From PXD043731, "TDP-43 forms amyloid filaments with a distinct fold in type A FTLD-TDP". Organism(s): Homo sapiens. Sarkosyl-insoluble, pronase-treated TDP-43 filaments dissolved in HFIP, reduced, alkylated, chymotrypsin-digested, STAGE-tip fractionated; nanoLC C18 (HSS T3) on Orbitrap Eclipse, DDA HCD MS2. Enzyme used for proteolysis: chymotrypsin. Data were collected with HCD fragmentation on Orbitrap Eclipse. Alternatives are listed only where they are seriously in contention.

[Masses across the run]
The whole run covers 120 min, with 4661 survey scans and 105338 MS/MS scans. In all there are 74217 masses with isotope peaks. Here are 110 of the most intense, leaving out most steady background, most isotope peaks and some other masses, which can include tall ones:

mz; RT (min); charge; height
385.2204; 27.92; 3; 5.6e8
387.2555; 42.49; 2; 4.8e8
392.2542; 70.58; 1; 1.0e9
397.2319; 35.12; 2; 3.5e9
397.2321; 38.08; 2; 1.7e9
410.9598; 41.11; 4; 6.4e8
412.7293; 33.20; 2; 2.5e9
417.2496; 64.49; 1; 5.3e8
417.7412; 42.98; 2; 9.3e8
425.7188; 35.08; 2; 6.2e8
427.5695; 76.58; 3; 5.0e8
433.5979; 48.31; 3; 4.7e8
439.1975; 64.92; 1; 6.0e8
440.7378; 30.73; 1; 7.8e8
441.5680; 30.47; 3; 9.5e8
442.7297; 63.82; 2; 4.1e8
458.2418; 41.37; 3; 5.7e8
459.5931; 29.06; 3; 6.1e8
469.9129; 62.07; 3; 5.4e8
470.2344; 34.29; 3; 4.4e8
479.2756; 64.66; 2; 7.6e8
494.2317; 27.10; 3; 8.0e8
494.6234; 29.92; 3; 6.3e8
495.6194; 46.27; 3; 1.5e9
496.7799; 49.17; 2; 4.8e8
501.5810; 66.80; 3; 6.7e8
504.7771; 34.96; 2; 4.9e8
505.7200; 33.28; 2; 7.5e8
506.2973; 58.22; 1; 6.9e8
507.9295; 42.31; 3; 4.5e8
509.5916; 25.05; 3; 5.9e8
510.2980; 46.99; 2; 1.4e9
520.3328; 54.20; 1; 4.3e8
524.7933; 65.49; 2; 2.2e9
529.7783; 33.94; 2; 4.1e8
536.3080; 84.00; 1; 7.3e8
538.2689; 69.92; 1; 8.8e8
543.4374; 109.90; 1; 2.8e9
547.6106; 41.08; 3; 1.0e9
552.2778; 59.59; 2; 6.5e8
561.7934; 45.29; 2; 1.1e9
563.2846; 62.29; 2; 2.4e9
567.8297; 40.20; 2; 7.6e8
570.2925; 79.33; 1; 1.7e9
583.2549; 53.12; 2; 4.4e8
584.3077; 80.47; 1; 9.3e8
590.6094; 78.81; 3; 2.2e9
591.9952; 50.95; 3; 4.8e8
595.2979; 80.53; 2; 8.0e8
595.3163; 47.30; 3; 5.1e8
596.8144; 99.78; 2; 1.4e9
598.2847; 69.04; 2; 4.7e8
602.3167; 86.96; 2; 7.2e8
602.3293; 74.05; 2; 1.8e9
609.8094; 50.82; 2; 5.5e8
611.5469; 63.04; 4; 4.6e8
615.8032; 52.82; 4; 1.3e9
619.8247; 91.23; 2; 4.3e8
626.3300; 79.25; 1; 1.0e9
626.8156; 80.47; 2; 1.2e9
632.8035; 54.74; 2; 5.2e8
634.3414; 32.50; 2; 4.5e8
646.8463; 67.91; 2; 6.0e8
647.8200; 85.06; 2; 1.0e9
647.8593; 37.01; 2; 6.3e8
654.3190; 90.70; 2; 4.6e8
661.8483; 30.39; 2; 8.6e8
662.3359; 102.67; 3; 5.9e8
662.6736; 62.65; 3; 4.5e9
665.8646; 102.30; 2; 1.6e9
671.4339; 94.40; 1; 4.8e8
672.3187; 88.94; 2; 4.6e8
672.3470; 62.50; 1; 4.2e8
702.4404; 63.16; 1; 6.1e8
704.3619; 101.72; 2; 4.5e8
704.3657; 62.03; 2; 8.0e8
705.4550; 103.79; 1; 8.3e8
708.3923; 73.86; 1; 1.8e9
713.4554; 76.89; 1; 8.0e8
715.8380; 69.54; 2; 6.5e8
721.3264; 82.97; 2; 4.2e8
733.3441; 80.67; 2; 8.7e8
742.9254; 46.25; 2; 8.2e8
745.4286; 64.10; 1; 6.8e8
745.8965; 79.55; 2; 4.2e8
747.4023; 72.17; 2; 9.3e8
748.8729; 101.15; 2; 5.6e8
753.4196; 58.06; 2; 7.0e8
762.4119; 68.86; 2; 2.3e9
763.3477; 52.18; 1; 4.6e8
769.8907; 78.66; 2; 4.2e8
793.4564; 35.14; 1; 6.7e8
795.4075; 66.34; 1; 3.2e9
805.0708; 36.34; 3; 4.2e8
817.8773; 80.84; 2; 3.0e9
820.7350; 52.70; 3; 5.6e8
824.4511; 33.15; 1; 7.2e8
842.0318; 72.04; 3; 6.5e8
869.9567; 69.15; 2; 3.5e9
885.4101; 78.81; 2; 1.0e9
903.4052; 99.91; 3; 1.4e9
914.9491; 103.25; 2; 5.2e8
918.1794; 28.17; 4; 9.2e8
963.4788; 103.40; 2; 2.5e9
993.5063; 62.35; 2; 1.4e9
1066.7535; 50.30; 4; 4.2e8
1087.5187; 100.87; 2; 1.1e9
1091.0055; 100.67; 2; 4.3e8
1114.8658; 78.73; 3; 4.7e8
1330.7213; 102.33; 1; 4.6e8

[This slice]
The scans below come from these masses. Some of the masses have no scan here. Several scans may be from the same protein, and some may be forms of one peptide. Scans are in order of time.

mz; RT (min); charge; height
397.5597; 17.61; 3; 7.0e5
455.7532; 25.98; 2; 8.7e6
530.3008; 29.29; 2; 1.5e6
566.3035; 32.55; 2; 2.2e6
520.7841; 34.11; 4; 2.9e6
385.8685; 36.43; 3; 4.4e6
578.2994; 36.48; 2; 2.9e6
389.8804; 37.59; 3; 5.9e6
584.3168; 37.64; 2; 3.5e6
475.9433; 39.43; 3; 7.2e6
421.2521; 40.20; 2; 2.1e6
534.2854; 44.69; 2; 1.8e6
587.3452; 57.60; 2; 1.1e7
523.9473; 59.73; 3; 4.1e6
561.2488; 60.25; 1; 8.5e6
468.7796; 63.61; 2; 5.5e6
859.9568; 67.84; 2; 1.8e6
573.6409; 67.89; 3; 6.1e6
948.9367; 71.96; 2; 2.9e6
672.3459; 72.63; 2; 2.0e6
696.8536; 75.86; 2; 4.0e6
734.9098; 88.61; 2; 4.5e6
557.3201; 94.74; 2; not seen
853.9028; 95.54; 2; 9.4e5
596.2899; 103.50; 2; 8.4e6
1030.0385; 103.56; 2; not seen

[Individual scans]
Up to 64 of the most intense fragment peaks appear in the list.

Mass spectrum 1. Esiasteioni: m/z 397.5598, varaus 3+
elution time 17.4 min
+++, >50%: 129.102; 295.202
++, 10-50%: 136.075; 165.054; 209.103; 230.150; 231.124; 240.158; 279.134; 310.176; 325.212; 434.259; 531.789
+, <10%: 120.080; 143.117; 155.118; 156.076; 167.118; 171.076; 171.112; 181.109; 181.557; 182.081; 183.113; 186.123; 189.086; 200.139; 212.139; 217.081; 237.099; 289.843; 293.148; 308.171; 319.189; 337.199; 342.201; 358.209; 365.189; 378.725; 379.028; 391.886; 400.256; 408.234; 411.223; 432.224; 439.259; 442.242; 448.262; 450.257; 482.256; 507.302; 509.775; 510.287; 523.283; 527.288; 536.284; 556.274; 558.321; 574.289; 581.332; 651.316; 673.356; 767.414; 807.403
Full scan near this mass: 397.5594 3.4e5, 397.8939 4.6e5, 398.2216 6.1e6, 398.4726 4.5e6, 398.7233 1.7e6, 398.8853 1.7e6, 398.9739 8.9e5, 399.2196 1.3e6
Peaks accounted for: y1 182.081 | y2 279.134 | y4 536.284 | y5 651.316 | y7 807.403 | y8^2 482.256 | y9^2 531.789 | b8-NH3^2 448.262 | parent-NH3^3 391.886 | Imm-Y 136.075
Leading candidate: KVRGVDRTPY [almost certain, 99%]
Protein: Dihydropyrimidinase-related protein 5 (DPYSL5, Q9BPU6)
Further peaks fit a co-eluting peptide: AKHAVSEGTKAVTKY, 4+, precursor 398.22. Ions: b2 200.139 | y2 310.176 | b3 337.199 | b4 408.234 | y3 411.223 | b5 507.302 | y5 581.332

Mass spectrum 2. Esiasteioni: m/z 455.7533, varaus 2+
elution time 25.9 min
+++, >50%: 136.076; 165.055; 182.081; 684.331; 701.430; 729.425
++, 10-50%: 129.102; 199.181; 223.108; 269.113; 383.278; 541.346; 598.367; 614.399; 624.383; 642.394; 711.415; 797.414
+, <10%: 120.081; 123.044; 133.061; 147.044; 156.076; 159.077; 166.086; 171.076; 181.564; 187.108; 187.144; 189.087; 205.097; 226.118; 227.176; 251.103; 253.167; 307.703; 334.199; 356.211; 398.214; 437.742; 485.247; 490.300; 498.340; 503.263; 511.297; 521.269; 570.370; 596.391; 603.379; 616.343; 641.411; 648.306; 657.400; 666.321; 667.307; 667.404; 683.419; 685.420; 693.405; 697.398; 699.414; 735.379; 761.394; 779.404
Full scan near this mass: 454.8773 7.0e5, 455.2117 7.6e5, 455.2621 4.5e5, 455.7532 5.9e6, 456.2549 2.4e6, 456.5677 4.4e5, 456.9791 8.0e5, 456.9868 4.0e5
Peaks accounted for: y1 182.081 | y2 269.113 | y6 684.331 | y7 797.414 | b2 227.176 | b3 383.278 | b5 541.346 | b6 642.394 | b7 729.425 | y2-H2O 251.103 | y6-H2O 666.321 | y6-NH3 667.307 | y7-H2O 779.404 | b6-H2O 624.383 | b7-H2O 711.415 | b7-H2O^2 356.211 | a2 199.181 | a6 614.399 | a7 701.430 | int(TG) 159.077 | int(TS-H2O) 171.076 | int(TS) 189.087 | Imm-Y 136.076
Leading candidate: LIRTGTSY [almost certain, 99%]
Protein: Contactin-associated protein 1 (CNTNAP1, P78357)

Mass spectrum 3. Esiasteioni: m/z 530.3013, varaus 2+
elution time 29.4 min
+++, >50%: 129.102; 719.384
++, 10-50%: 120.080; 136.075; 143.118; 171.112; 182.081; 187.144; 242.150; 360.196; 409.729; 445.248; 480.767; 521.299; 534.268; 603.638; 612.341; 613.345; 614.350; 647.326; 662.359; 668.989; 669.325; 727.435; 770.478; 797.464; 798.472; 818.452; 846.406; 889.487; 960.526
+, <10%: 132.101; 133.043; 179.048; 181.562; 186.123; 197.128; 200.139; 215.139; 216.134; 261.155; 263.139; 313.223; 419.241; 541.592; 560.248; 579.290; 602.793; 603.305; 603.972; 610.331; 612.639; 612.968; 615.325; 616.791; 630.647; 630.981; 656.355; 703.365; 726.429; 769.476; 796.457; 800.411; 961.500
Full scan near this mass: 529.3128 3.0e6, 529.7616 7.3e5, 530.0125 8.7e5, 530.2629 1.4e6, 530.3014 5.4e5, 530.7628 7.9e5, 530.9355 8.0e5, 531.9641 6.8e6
Peaks accounted for: y2 263.139 | y3 419.241 | y4 534.268 | y5 662.359 | y6 719.384 | y6^2 360.196 | y7 818.452 | y7^2 409.729 | y8 889.487 | y8^2 445.248 | y9 960.526 | y9^2 480.767 | b2 171.112 | b3 242.150 | b8 797.464 | a2 143.118 | parent-H2O^2 521.299 | int(GK) 186.123 | Imm-F 120.080
Leading candidate: VAAVGKDRPF [almost certain, 99%]
Protein: Prostaglandin E synthase 2 (PTGES2, Q9H7Z7)

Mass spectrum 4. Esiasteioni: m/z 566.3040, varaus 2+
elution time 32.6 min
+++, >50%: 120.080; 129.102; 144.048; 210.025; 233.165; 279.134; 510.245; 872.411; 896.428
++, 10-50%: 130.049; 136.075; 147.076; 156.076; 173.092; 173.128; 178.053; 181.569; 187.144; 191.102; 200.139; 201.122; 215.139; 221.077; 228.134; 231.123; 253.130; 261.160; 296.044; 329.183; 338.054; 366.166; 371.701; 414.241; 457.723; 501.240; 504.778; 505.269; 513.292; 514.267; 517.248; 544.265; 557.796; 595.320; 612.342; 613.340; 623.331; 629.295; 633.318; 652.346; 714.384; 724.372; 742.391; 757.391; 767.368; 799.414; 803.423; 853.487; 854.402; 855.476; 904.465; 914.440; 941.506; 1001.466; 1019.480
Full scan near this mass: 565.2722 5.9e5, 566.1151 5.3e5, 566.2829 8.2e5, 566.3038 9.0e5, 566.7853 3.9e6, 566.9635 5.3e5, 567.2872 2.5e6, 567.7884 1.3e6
Peaks accounted for: y2 191.102 | y6 633.318 | y8 803.423 | y9 904.465 | b3 228.134 | b4 329.183 | b7 613.340 | b10 941.506 | y2-H2O 173.092 | b7-H2O 595.320 | a3 200.139 | parent-NH3^2 557.796
Leading candidate: GGLTGLNKAETA [highly likely, 85%]
Protein: Phosphoglycerate mutase 1 (PGAM1, P18669) (or a close relative)

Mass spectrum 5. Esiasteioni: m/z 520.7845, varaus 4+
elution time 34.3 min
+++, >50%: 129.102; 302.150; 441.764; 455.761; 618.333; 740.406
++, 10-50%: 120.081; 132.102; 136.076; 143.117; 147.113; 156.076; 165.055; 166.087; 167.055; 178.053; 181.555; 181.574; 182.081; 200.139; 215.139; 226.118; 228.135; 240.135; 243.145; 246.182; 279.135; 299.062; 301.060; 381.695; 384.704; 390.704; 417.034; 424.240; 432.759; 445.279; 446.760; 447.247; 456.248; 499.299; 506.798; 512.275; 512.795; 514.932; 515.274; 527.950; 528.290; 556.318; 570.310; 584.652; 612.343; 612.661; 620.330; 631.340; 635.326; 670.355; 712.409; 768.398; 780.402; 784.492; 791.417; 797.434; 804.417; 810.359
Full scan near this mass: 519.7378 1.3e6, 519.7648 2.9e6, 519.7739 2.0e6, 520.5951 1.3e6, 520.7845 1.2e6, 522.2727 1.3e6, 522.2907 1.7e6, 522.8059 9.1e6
Peaks accounted for: y1 147.113 | y2 246.182 | y4 445.279 | y6 631.340 | y7 768.398 | y7^2 384.704 | y11^2 570.310 | y13^2 670.355 | y15^2 791.417 | y15^3 527.950 | y17^3 584.652 | y18^3 618.333 | b3 228.135 | y1-H2O 129.102 | a3 200.139
Leading candidate: GGLTGLNKAETAAKHGEAQVK [almost certain, 99%]
Protein: Phosphoglycerate mutase 1 (PGAM1, P18669) (or a close relative)

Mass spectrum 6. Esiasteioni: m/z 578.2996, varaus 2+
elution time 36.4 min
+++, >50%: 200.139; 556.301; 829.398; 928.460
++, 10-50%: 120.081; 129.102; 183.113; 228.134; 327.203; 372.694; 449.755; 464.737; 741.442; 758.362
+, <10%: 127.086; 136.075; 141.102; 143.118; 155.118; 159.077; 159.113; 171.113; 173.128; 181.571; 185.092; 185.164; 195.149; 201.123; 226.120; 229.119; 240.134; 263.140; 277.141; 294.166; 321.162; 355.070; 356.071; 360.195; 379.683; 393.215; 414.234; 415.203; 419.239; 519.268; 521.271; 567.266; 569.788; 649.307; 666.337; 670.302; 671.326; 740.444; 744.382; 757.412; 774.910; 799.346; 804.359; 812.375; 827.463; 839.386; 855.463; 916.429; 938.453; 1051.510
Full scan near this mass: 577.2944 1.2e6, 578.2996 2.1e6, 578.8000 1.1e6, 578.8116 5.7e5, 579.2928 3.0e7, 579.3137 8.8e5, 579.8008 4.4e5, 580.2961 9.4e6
Peaks accounted for: y2 263.140 | y3 419.239 | y4 556.301 | y5 671.326 | y6 758.362 | y6^2 379.683 | y7 829.398 | y7^2 415.203 | y8 928.460 | y8^2 464.737 | b2 228.134 | b3 327.203 | y7-NH3 812.375 | a2 200.139 | parent-NH3^2 569.788 | int(VA-CO) 143.118 | int(AS) 159.077 | int(VA) 171.113 | int(HR) 294.166 | Imm-F 120.081
Leading candidate: NIVASDHRPF [almost certain, 99%]
Protein: Dihydropyrimidinase-related protein 5 (DPYSL5, Q9BPU6)

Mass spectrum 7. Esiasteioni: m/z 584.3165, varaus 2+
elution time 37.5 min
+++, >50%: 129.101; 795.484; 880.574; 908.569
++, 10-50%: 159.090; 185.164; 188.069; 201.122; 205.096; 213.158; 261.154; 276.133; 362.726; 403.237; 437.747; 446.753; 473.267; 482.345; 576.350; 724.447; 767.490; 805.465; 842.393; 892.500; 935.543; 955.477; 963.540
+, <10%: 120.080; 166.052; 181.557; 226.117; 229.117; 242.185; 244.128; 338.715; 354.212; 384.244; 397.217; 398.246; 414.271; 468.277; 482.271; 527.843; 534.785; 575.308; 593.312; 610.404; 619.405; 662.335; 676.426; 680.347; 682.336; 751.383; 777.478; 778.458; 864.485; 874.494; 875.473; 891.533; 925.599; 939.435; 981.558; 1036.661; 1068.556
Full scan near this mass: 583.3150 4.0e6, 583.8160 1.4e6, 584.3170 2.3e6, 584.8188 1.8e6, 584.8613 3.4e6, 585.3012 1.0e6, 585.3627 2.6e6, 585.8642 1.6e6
Peaks accounted for: y1 205.096 | y2 276.133 | y7 842.393 | y8 955.477 | y9 1068.556 | y9^2 534.785 | b2 213.158 | b4 482.345 | b5 619.405 | b6 676.426 | b6^2 338.715 | b7 805.465 | b7^2 403.237 | b8 892.500 | b8^2 446.753 | b9 963.540 | b9^2 482.271 | b8-H2O 874.494 | b8-NH3 875.473 | b8-H2O^2 437.747 | b9-H2O^2 473.267 | a2 185.164 | a9 935.543 | parent-H2O^2 575.308 | Imm-W 159.090
Leading candidate: VLIRHGESAW [almost certain, 99%]
Protein: Phosphoglycerate mutase 1 (PGAM1, P18669)

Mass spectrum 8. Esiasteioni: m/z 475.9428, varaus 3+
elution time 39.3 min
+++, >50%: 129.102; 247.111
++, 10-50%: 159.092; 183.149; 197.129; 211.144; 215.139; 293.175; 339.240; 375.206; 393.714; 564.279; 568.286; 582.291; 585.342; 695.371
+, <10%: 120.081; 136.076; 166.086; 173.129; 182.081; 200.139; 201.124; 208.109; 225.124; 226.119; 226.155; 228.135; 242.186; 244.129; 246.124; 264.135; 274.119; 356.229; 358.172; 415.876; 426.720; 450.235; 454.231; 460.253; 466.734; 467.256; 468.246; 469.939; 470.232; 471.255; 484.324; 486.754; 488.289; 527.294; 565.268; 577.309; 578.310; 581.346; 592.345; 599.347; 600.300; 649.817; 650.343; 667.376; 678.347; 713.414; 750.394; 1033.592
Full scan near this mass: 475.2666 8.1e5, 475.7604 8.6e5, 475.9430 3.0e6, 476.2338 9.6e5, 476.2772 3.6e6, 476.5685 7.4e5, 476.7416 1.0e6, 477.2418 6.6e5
Peaks accounted for: y2 247.111 | y3 375.206 | y4 488.289 | y5 585.342 | y5^2 293.175 | y10^2 592.345 | b5 600.300 | b2-H2O 225.124 | b4-H2O 468.246 | b5-H2O 582.291 | b6-H2O 695.371 | a2 215.139 | parent-H2O^3 469.939 | parent^2 713.414 | int(LKP) 339.240 | int(KNL) 356.229 | int(DKN) 358.172 | int(LDKN) 471.255 | int(KNLK) 484.324
Leading candidate: ELDKNLKPIKPM [almost certain, 99%]
Protein: Phosphoglycerate mutase 1 (PGAM1, P18669) (or a close relative)

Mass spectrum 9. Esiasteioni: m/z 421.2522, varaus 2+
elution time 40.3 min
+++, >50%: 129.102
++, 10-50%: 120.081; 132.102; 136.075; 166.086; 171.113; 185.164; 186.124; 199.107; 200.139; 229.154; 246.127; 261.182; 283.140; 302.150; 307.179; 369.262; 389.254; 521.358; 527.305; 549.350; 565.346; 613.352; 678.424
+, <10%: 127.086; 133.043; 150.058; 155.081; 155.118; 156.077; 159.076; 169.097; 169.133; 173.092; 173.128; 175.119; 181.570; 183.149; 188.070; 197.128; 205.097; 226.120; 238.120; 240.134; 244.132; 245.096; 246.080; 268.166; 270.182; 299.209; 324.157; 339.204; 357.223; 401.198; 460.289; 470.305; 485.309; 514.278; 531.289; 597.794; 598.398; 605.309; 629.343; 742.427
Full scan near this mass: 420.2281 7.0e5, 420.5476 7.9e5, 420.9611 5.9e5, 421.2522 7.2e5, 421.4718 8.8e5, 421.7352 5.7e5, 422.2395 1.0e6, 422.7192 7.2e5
Peaks accounted for: y1 132.102 | y2 229.154 | y5 629.343 | y6 742.427 | b3 369.262 | b5 613.352 | b5^2 307.179 | y5-CH4SO 565.346 | b5-CH4SO 549.350 | a2 185.164 | parent-CH4SO^2 389.254
Leading candidate: VLRPM[+15.9949]PL [highly likely, 85%]
Protein: Contactin-associated protein 1 (CNTNAP1, P78357)

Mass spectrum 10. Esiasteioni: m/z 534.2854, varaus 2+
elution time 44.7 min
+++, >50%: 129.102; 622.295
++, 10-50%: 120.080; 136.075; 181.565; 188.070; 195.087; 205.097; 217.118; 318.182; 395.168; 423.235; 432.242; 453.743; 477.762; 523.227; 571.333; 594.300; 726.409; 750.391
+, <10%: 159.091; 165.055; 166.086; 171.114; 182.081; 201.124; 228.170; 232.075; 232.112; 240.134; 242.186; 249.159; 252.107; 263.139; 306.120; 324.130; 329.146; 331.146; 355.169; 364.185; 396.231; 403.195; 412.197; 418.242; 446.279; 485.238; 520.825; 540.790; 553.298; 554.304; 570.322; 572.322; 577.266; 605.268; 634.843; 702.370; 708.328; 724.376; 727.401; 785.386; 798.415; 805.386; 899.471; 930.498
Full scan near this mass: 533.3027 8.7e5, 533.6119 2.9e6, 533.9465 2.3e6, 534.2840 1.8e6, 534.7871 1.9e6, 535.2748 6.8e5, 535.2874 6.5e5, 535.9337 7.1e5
Peaks accounted for: y1 205.097 | y2 318.182 | y3 446.279 | y8 930.498 | b2 195.087 | b3 324.130 | b4 395.168 | b5 523.227 | b6 622.295 | b7 750.391 | b8^2 432.242 | b3-H2O 306.120 | b6-NH3 605.268 | b8-H2O^2 423.235 | a6 594.300 | int(EAQ) 329.146 | Imm-W 159.091
Leading candidate: HGEAQVKIW [almost certain, 99%]
Protein: Phosphoglycerate mutase 1 (PGAM1, P18669) (or a close relative)

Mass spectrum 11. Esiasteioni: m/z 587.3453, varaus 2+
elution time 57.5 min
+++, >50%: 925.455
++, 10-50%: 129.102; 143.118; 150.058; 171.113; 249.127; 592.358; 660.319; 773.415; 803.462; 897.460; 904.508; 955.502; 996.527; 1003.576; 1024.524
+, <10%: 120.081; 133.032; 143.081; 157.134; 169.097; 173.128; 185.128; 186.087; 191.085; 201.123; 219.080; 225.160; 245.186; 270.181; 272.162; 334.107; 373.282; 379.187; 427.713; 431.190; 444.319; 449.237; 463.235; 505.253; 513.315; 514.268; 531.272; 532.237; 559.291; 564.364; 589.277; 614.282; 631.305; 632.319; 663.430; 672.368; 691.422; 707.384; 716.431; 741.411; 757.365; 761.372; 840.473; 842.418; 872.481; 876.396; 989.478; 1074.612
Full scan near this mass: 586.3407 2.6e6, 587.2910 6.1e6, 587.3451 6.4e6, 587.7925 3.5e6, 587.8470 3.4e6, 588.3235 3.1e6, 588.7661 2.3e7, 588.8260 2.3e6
Peaks accounted for: y2 245.186 | y3 373.282 | y4 444.319 | y7 716.431 | y8 803.462 | y9 904.508 | y10 1003.576 | y11 1074.612 | b2 171.113 | b3 270.181 | a2 143.118 | int(AVT) 272.162
Leading candidate: VAVTSSNAAKLL [almost certain, 99%]
Protein: Dihydropyrimidinase-related protein 5 (DPYSL5, Q9BPU6)
Further peaks fit a co-eluting peptide: ALLDQQGSRW, 2+, precursor 587.30. Ions: b2 185.128 | y4 505.253 | y6 761.372 | y7 876.396 | y8 989.478

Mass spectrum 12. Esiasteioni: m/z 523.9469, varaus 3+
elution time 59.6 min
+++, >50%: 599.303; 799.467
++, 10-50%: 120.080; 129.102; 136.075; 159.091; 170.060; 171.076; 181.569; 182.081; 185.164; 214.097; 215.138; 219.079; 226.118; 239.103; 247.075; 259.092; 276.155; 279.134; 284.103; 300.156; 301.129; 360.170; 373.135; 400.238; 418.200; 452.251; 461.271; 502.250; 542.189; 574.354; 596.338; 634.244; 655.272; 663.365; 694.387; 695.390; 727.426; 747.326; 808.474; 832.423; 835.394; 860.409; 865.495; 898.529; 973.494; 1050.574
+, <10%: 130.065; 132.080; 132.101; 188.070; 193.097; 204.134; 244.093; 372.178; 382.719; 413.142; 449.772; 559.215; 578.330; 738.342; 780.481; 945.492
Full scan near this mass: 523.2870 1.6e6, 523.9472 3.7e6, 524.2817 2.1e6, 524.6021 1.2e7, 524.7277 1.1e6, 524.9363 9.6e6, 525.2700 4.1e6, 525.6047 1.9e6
Peaks accounted for: y2 204.134 | y4 461.271 | y5 574.354 | y7 799.467 | y7^2 400.238 | y8 898.529 | y8^2 449.772 | b2 301.129 | b4 559.215 | y1-H2O 129.102 | b2-NH3 284.103 | b3-NH3 413.142 | b4-NH3 542.189 | b5-NH3 655.272 | int(EEI) 372.178 | int(NEE) 373.135 | int(PQIKE) 596.338 | Imm-W 159.091
Leading candidate: WNEEIVPQIKEGK [almost certain, 99%]
Protein: Phosphoglycerate mutase 1 (PGAM1, P18669) (or a close relative)

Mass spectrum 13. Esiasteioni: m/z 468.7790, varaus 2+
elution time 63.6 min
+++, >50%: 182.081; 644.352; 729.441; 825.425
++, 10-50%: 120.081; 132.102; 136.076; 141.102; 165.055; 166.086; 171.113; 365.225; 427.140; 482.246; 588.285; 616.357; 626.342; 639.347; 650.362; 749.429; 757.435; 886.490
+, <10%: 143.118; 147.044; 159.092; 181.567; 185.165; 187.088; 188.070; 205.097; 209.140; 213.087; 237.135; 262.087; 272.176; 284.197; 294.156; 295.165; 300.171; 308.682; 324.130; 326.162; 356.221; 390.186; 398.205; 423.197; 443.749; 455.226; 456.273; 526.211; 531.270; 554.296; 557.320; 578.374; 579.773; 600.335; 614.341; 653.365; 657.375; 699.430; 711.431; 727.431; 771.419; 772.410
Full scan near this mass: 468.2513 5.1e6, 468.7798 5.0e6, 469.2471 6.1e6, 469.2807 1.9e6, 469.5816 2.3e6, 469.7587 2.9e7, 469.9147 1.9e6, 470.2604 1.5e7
Peaks accounted for: y1 132.102 | y3 398.205 | y4 455.226 | y5 554.296 | y6 653.365 | b2 171.113 | b3 284.197 | a2 143.118
Leading candidate: VALVVGHEL [highly likely, 90%]
Protein: Puromycin-sensitive aminopeptidase (NPEPPS, P55786) (or a close relative)

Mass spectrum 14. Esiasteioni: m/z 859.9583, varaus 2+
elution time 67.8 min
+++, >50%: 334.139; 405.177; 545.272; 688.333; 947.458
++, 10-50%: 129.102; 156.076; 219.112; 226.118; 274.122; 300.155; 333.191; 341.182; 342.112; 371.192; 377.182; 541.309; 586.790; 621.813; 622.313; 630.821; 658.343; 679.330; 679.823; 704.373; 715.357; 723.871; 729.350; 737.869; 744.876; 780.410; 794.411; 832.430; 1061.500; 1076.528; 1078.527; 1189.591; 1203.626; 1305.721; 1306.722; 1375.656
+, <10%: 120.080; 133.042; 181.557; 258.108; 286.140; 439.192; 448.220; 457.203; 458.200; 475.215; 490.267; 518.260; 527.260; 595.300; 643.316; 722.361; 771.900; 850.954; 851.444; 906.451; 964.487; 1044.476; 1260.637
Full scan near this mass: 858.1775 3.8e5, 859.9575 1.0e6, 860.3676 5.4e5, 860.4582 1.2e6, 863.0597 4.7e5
Peaks accounted for: b5 541.309 | b6 704.373 | b7 832.430 | b8 947.458 | b9 1061.500 | b10 1189.591 | b10^2 595.300 | b11 1260.637 | b11^2 630.821 | b12 1375.656 | b12^2 688.333 | b13^2 737.869 | b14^2 794.411 | b9-NH3 1044.476 | b10-NH3^2 586.790 | b11-H2O^2 621.813 | b11-NH3^2 622.313 | b12-H2O^2 679.330 | b12-NH3^2 679.823 | b13-NH3^2 729.350 | a2 129.102 | parent-H2O^2 850.954 | parent-NH3^2 851.444 | int(ADV) 286.140
Leading candidate: VGLRDYQDNKADVIL [almost certain, 99%]
Protein: Eukaryotic translation initiation factor 1A, Y-chromosomal (EIF1AY, O14602) (or a close relative)

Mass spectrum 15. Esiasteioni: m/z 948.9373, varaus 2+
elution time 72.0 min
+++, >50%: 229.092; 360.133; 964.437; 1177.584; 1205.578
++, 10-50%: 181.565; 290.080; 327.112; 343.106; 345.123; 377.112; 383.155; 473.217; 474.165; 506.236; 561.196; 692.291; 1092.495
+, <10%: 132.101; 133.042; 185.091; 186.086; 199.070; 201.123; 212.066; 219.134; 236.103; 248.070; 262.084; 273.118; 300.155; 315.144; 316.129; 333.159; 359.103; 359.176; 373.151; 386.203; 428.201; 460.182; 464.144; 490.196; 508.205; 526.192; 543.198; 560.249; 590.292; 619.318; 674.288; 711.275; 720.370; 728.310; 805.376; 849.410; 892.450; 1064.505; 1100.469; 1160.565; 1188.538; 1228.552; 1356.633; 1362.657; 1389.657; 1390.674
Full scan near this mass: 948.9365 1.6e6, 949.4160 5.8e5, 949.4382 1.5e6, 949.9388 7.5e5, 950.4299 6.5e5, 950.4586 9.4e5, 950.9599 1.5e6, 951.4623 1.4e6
Peaks accounted for: y1 132.101 | y2 219.134 | y4 508.205 | y6 692.291 | y7 805.376 | b4 506.236 | b5 619.318 | b6 720.370 | b7 849.410 | b8 964.437 | b9 1092.495 | b10 1205.578 | b12 1389.657 | y2-H2O 201.123 | y4-H2O 490.196 | y6-H2O 674.288 | a9 1064.505 | a10 1177.584 | int(ADL) 300.155 | int(PSC[+57.0215]-H2O) 327.112 | int(PSC[+57.0215]) 345.123 | int(SC[+57.0215]E-H2O) 359.103 | int(SC[+57.0215]E) 377.112 | int(SC[+57.0215]ES) 464.144 | int(PSC[+57.0215]E) 474.165 | int(PSC[+57.0215]ES) 561.196 | Imm-C(cam) 133.042
Leading candidate: RYADLTEDQLPSC[+57.0215]ESL [almost certain, 99%]
Protein: Phosphoglycerate mutase 1 (PGAM1, P18669)

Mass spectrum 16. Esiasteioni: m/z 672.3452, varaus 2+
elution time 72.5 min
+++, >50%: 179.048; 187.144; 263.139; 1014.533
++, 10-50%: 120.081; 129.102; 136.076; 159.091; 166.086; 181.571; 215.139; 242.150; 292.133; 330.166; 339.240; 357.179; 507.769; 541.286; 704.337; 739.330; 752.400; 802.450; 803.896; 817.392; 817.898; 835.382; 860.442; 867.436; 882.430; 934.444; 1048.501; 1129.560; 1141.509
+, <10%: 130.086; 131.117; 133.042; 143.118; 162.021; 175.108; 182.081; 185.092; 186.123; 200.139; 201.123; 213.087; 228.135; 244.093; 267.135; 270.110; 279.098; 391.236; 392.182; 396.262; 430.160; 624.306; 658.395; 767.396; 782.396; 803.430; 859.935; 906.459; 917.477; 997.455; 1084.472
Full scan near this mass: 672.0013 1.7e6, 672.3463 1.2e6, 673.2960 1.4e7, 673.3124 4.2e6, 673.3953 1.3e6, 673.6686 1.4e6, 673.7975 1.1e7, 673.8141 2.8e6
Peaks accounted for: y1 166.086 | y2 263.139 | y3 391.236 | y6 658.395 | y8 802.450 | y9 917.477 | y10 1014.533 | y10^2 507.769 | y11 1129.560 | b2 215.139 | b3 330.166 | b11^2 541.286 | a2 187.144 | int(PDG) 270.110 | int(PLK) 339.240 | int(GPLK) 396.262 | Imm-F 120.081
Leading candidate: TIDPDGSGPLKPF [almost certain, 99%]
Protein: Contactin-associated protein 1 (CNTNAP1, P78357)

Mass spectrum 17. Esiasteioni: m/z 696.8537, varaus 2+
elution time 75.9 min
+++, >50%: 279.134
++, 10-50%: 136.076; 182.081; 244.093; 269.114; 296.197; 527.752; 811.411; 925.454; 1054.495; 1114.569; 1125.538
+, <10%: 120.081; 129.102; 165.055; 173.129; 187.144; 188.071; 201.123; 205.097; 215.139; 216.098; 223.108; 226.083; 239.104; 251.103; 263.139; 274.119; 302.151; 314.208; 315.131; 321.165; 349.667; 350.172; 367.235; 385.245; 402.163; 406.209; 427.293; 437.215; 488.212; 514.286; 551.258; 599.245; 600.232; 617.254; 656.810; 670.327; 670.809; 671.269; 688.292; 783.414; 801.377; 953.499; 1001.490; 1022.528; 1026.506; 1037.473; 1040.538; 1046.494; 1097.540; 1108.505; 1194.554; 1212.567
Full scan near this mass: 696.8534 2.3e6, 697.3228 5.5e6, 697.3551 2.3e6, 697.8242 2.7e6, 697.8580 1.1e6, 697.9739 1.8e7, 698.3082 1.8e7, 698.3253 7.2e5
Peaks accounted for: y1 182.081 | y2 279.134 | y3 350.172 | b2 201.123 | b3 314.208 | b4 427.293 | b11 1114.569 | b3-H2O 296.197 | b10-NH3 1026.506 | b11-NH3 1097.540 | a2 173.129 | int(TN) 216.098 | int(EN-H2O) 226.083 | int(EN) 244.093 | int(AEN) 315.131 | int(SLIA) 385.245 | int(AENS) 402.163 | Imm-Y 136.076
Leading candidate: ISLIAENSTNAPY [almost certain, 99%]
Protein: Tetraspanin-7 (TSPAN7, P41732)
Further peaks fit a co-eluting peptide: HGIENFINEASY, 2+, precursor 697.32. Ions: y2 269.114 | b4 437.215 | b5 551.258 | b7 811.411 | b8 925.454 | b9 1054.495 | b10 1125.538 | b11 1212.567

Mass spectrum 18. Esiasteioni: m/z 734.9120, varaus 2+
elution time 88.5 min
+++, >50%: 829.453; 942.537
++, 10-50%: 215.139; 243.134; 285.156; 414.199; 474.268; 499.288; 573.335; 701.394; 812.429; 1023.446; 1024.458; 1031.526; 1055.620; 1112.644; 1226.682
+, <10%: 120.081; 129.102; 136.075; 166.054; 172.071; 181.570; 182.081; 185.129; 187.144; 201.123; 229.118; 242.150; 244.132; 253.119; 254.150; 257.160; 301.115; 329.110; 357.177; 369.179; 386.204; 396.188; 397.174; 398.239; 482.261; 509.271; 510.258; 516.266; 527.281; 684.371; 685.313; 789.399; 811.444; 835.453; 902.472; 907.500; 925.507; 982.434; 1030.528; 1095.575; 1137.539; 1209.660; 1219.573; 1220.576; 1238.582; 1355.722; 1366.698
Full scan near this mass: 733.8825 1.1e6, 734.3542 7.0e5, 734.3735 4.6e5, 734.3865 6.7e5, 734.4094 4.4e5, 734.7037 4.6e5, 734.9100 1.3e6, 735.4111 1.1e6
Peaks accounted for: y4 474.268 | y5 573.335 | y6 701.394 | y7 829.453 | y8 942.537 | y9 1055.620 | y10 1112.644 | y11 1226.682 | y12 1355.722 | b2 243.134 | b3 357.177 | b4 414.199 | b5 527.281 | y6-NH3 684.371 | y7-H2O 811.444 | y7-NH3 812.429 | y8-NH3 925.507 | y11-NH3 1209.660 | b4-H2O 396.188 | b4-NH3 397.174 | b5-H2O 509.271 | b5-NH3 510.258 | a2 215.139 | a4 386.204 | a5 499.288 | int(NG) 172.071 | int(IQ) 242.150 | int(NGI) 285.156 | int(ENG) 301.115 | int(NGII) 398.239
Leading candidate: IENGIIQQVGREL [almost certain, 99%]
Protein: Dihydropyrimidinase-related protein 5 (DPYSL5, Q9BPU6)

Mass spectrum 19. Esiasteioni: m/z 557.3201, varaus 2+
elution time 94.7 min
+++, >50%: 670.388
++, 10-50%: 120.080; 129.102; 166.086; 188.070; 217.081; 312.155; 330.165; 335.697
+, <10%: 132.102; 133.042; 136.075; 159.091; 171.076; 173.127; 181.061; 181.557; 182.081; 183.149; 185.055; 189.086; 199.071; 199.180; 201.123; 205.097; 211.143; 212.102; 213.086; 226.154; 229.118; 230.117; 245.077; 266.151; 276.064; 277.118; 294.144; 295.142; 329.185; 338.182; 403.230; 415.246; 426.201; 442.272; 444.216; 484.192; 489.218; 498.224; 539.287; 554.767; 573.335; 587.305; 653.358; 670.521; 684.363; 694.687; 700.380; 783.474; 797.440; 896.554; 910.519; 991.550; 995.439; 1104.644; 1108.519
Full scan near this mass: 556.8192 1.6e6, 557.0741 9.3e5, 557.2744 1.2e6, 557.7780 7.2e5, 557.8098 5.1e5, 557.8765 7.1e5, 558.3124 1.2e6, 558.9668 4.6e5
Peaks accounted for: y1 132.102 | y3 403.230 | y5 573.335 | y6 670.388 | y6^2 335.697 | y7 783.474 | y8 896.554 | b2 217.081 | b3 330.165 | y2-H2O 229.118 | y6-NH3 653.358 | b2-H2O 199.071 | b3-H2O 312.155 | a2 189.086 | int(SL-CO) 173.127 | int(LP-CO) 183.149 | int(SL) 201.123 | int(LP) 211.143
Leading candidate: ESLLPGIRDL with an M+1 precursor [almost certain, 99%]
Protein: Puromycin-sensitive aminopeptidase (NPEPPS, P55786)

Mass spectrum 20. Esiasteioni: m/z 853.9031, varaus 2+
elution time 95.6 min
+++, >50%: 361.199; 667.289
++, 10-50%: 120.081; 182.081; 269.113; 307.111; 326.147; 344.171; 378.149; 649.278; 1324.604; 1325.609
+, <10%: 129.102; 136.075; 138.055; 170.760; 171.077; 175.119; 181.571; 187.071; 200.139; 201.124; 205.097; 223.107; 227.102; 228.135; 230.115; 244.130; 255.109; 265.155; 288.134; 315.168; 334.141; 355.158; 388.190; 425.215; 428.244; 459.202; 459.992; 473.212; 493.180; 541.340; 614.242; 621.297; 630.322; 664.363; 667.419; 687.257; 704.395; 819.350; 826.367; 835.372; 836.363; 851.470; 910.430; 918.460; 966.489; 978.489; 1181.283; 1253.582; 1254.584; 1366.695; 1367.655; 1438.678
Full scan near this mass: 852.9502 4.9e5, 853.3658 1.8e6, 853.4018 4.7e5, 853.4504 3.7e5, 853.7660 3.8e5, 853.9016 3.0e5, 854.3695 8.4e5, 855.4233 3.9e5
Peaks accounted for: y1 182.081 | y2 269.113 | b2 200.139 | b3 315.168 | b4 428.244 | b5 541.340 | b6 704.395 | b7 851.470 | b8 966.489 | b11 1253.582 | b12 1324.604 | Imm-F 120.081 | Imm-Y 136.075 | b11 isotope 1254.584 | b12 isotope 1325.609
Leading candidate: KADILYFDGDDAISY with an M+1 precursor [almost certain, 99%]
Protein: Contactin-associated protein 1 (CNTNAP1, P78357)

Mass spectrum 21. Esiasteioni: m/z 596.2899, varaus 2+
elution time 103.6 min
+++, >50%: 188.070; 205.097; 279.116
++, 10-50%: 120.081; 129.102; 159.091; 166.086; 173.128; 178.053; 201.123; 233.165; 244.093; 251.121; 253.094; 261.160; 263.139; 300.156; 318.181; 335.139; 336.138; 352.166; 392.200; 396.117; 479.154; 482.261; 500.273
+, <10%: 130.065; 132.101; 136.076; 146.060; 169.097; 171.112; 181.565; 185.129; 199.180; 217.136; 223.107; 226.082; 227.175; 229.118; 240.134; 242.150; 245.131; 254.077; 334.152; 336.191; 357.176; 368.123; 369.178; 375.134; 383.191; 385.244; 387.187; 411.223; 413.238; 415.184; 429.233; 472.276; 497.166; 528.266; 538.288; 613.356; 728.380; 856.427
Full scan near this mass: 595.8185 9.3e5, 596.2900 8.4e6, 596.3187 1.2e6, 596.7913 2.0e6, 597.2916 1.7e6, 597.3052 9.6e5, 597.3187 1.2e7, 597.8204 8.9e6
Peaks accounted for: y1 205.097 | y2 336.138 | b2 201.123 | b4 429.233 | b5 500.273 | b6 613.356 | b7 728.380 | b4-H2O 411.223 | b5-H2O 482.261 | a2 173.128 | a5 472.276 | int(LDA) 300.156 | int(IDQ) 357.176 | int(DQM) 375.134 | int(LDAI) 413.238 | int(DAID) 415.184 | Imm-W 159.091
Leading candidate: TVLDAIDQMW [almost certain, 99%]
Protein: Phosphoglycerate mutase 1 (PGAM1, P18669) (or a close relative)

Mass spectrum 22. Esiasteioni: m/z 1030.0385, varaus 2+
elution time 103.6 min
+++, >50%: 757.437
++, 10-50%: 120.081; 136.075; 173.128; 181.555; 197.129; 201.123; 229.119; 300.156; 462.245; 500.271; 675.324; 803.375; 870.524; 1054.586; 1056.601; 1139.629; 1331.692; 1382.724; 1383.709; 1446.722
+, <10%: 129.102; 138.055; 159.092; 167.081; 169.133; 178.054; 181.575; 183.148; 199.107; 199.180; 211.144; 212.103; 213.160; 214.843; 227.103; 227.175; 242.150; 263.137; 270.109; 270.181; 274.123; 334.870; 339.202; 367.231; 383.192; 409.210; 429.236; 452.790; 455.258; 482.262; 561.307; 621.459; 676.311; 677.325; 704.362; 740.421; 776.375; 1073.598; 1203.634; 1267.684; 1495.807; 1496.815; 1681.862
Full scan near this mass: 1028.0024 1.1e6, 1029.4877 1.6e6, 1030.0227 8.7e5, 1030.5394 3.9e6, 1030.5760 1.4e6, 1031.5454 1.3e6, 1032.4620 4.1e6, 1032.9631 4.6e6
Compared with scan 21, this peptide measures about 867.50 Da heavier. The peaks in common include that scan's b2, b4 and b5. Shifted by that mass: scan 21's y2 to 1203.634 (y9 here).
Peaks accounted for: y3 462.245 | y4 561.307 | y6 757.437 | y7 870.524 | y8 1056.601 | y9 1203.634 | y10 1331.692 | y11 1446.722 | b2 201.123 | b4 429.236 | b5 500.271 | y9-CH4SO 1139.629 | y11-CH4SO 1382.724 | y12-CH4SO 1495.807 | y14-CH4SO 1681.862 | b5-H2O 482.262 | a2 173.128 | int(PV-CO) 169.133 | int(LP-CO) 183.148 | int(PV) 197.129 | int(LP) 211.144 | int(VL) 213.160 | int(LD) 229.119 | int(LDA) 300.156 | Imm-W 159.092 | y12-CH4SO isotope 1496.815
Leading candidate: TVLDAIDQM[+15.9949]WLPVVRTW [almost certain, 99%]
Protein: Phosphoglycerate mutase 1 (PGAM1, P18669) (or a close relative)

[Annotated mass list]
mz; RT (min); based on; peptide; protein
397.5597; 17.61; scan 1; KVRGVDRTPY; DPYSL5
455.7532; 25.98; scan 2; LIRTGTSY; CNTNAP1
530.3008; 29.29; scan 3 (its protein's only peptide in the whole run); VAAVGKDRPF; PTGES2 (rests on one peptide)
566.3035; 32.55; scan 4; GGLTGLNKAETA; PGAM1 (or a close relative)
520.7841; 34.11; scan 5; GGLTGLNKAETAAKHGEAQVK; PGAM1 (or a close relative)
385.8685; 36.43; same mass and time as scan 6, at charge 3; NIVASDHRPF; DPYSL5
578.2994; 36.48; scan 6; NIVASDHRPF; DPYSL5
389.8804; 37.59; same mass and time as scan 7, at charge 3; VLIRHGESAW; PGAM1
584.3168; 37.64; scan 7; VLIRHGESAW; PGAM1
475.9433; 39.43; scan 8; ELDKNLKPIKPM; PGAM1 (or a close relative)
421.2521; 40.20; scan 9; VLRPM[+15.9949]PL; CNTNAP1
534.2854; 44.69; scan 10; HGEAQVKIW; PGAM1 (or a close relative)
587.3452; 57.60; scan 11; VAVTSSNAAKLL; DPYSL5
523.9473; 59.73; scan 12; WNEEIVPQIKEGK; PGAM1 (or a close relative)
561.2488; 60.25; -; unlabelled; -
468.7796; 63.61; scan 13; VALVVGHEL; NPEPPS (or a close relative)
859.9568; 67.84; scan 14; VGLRDYQDNKADVIL; EIF1AY (or a close relative)
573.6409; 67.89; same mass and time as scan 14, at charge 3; VGLRDYQDNKADVIL; EIF1AY (or a close relative)
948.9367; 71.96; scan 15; RYADLTEDQLPSC[+57.0215]ESL; PGAM1
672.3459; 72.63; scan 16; TIDPDGSGPLKPF; CNTNAP1
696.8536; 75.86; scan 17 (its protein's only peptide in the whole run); ISLIAENSTNAPY; TSPAN7 (rests on one peptide)
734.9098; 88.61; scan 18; IENGIIQQVGREL; DPYSL5
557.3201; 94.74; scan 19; ESLLPGIRDL with an M+1 precursor; NPEPPS
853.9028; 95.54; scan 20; KADILYFDGDDAISY with an M+1 precursor; CNTNAP1
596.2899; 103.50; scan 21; TVLDAIDQMW; PGAM1 (or a close relative)
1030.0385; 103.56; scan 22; TVLDAIDQM[+15.9949]WLPVVRTW; PGAM1 (or a close relative)

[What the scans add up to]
- Scans 1, 6, 11 and 18: 4 peptides of Dihydropyrimidinase-related protein 5 (DPYSL5, Q9BPU6). These scans cover residues 30-42, 320-329, 374-385 and 483-492 of its 564 residues.
- Scans 2, 9, 16 and 20: 4 peptides of Contactin-associated protein 1 (CNTNAP1, P78357). These scans cover residues 171-185, 475-482, 599-611 and 897-903 of its 1384 residues.
- Scans 4, 5, 7, 8, 10, 12, 15, 21 and 22: 9 peptides of Phosphoglycerate mutase 1 (PGAM1, P18669). These scans cover residues 7-16, 69-85, 93-115, 141-156, 167-179 and 219-230 of its 254 residues. 7 of the peptides could also come from a close relative.
- Scans 13 and 19: 2 peptides of Puromycin-sensitive aminopeptidase (NPEPPS, P55786). These scans cover residues 346-354 and 599-608 of its 919 residues. 1 of the peptides could also come from a close relative.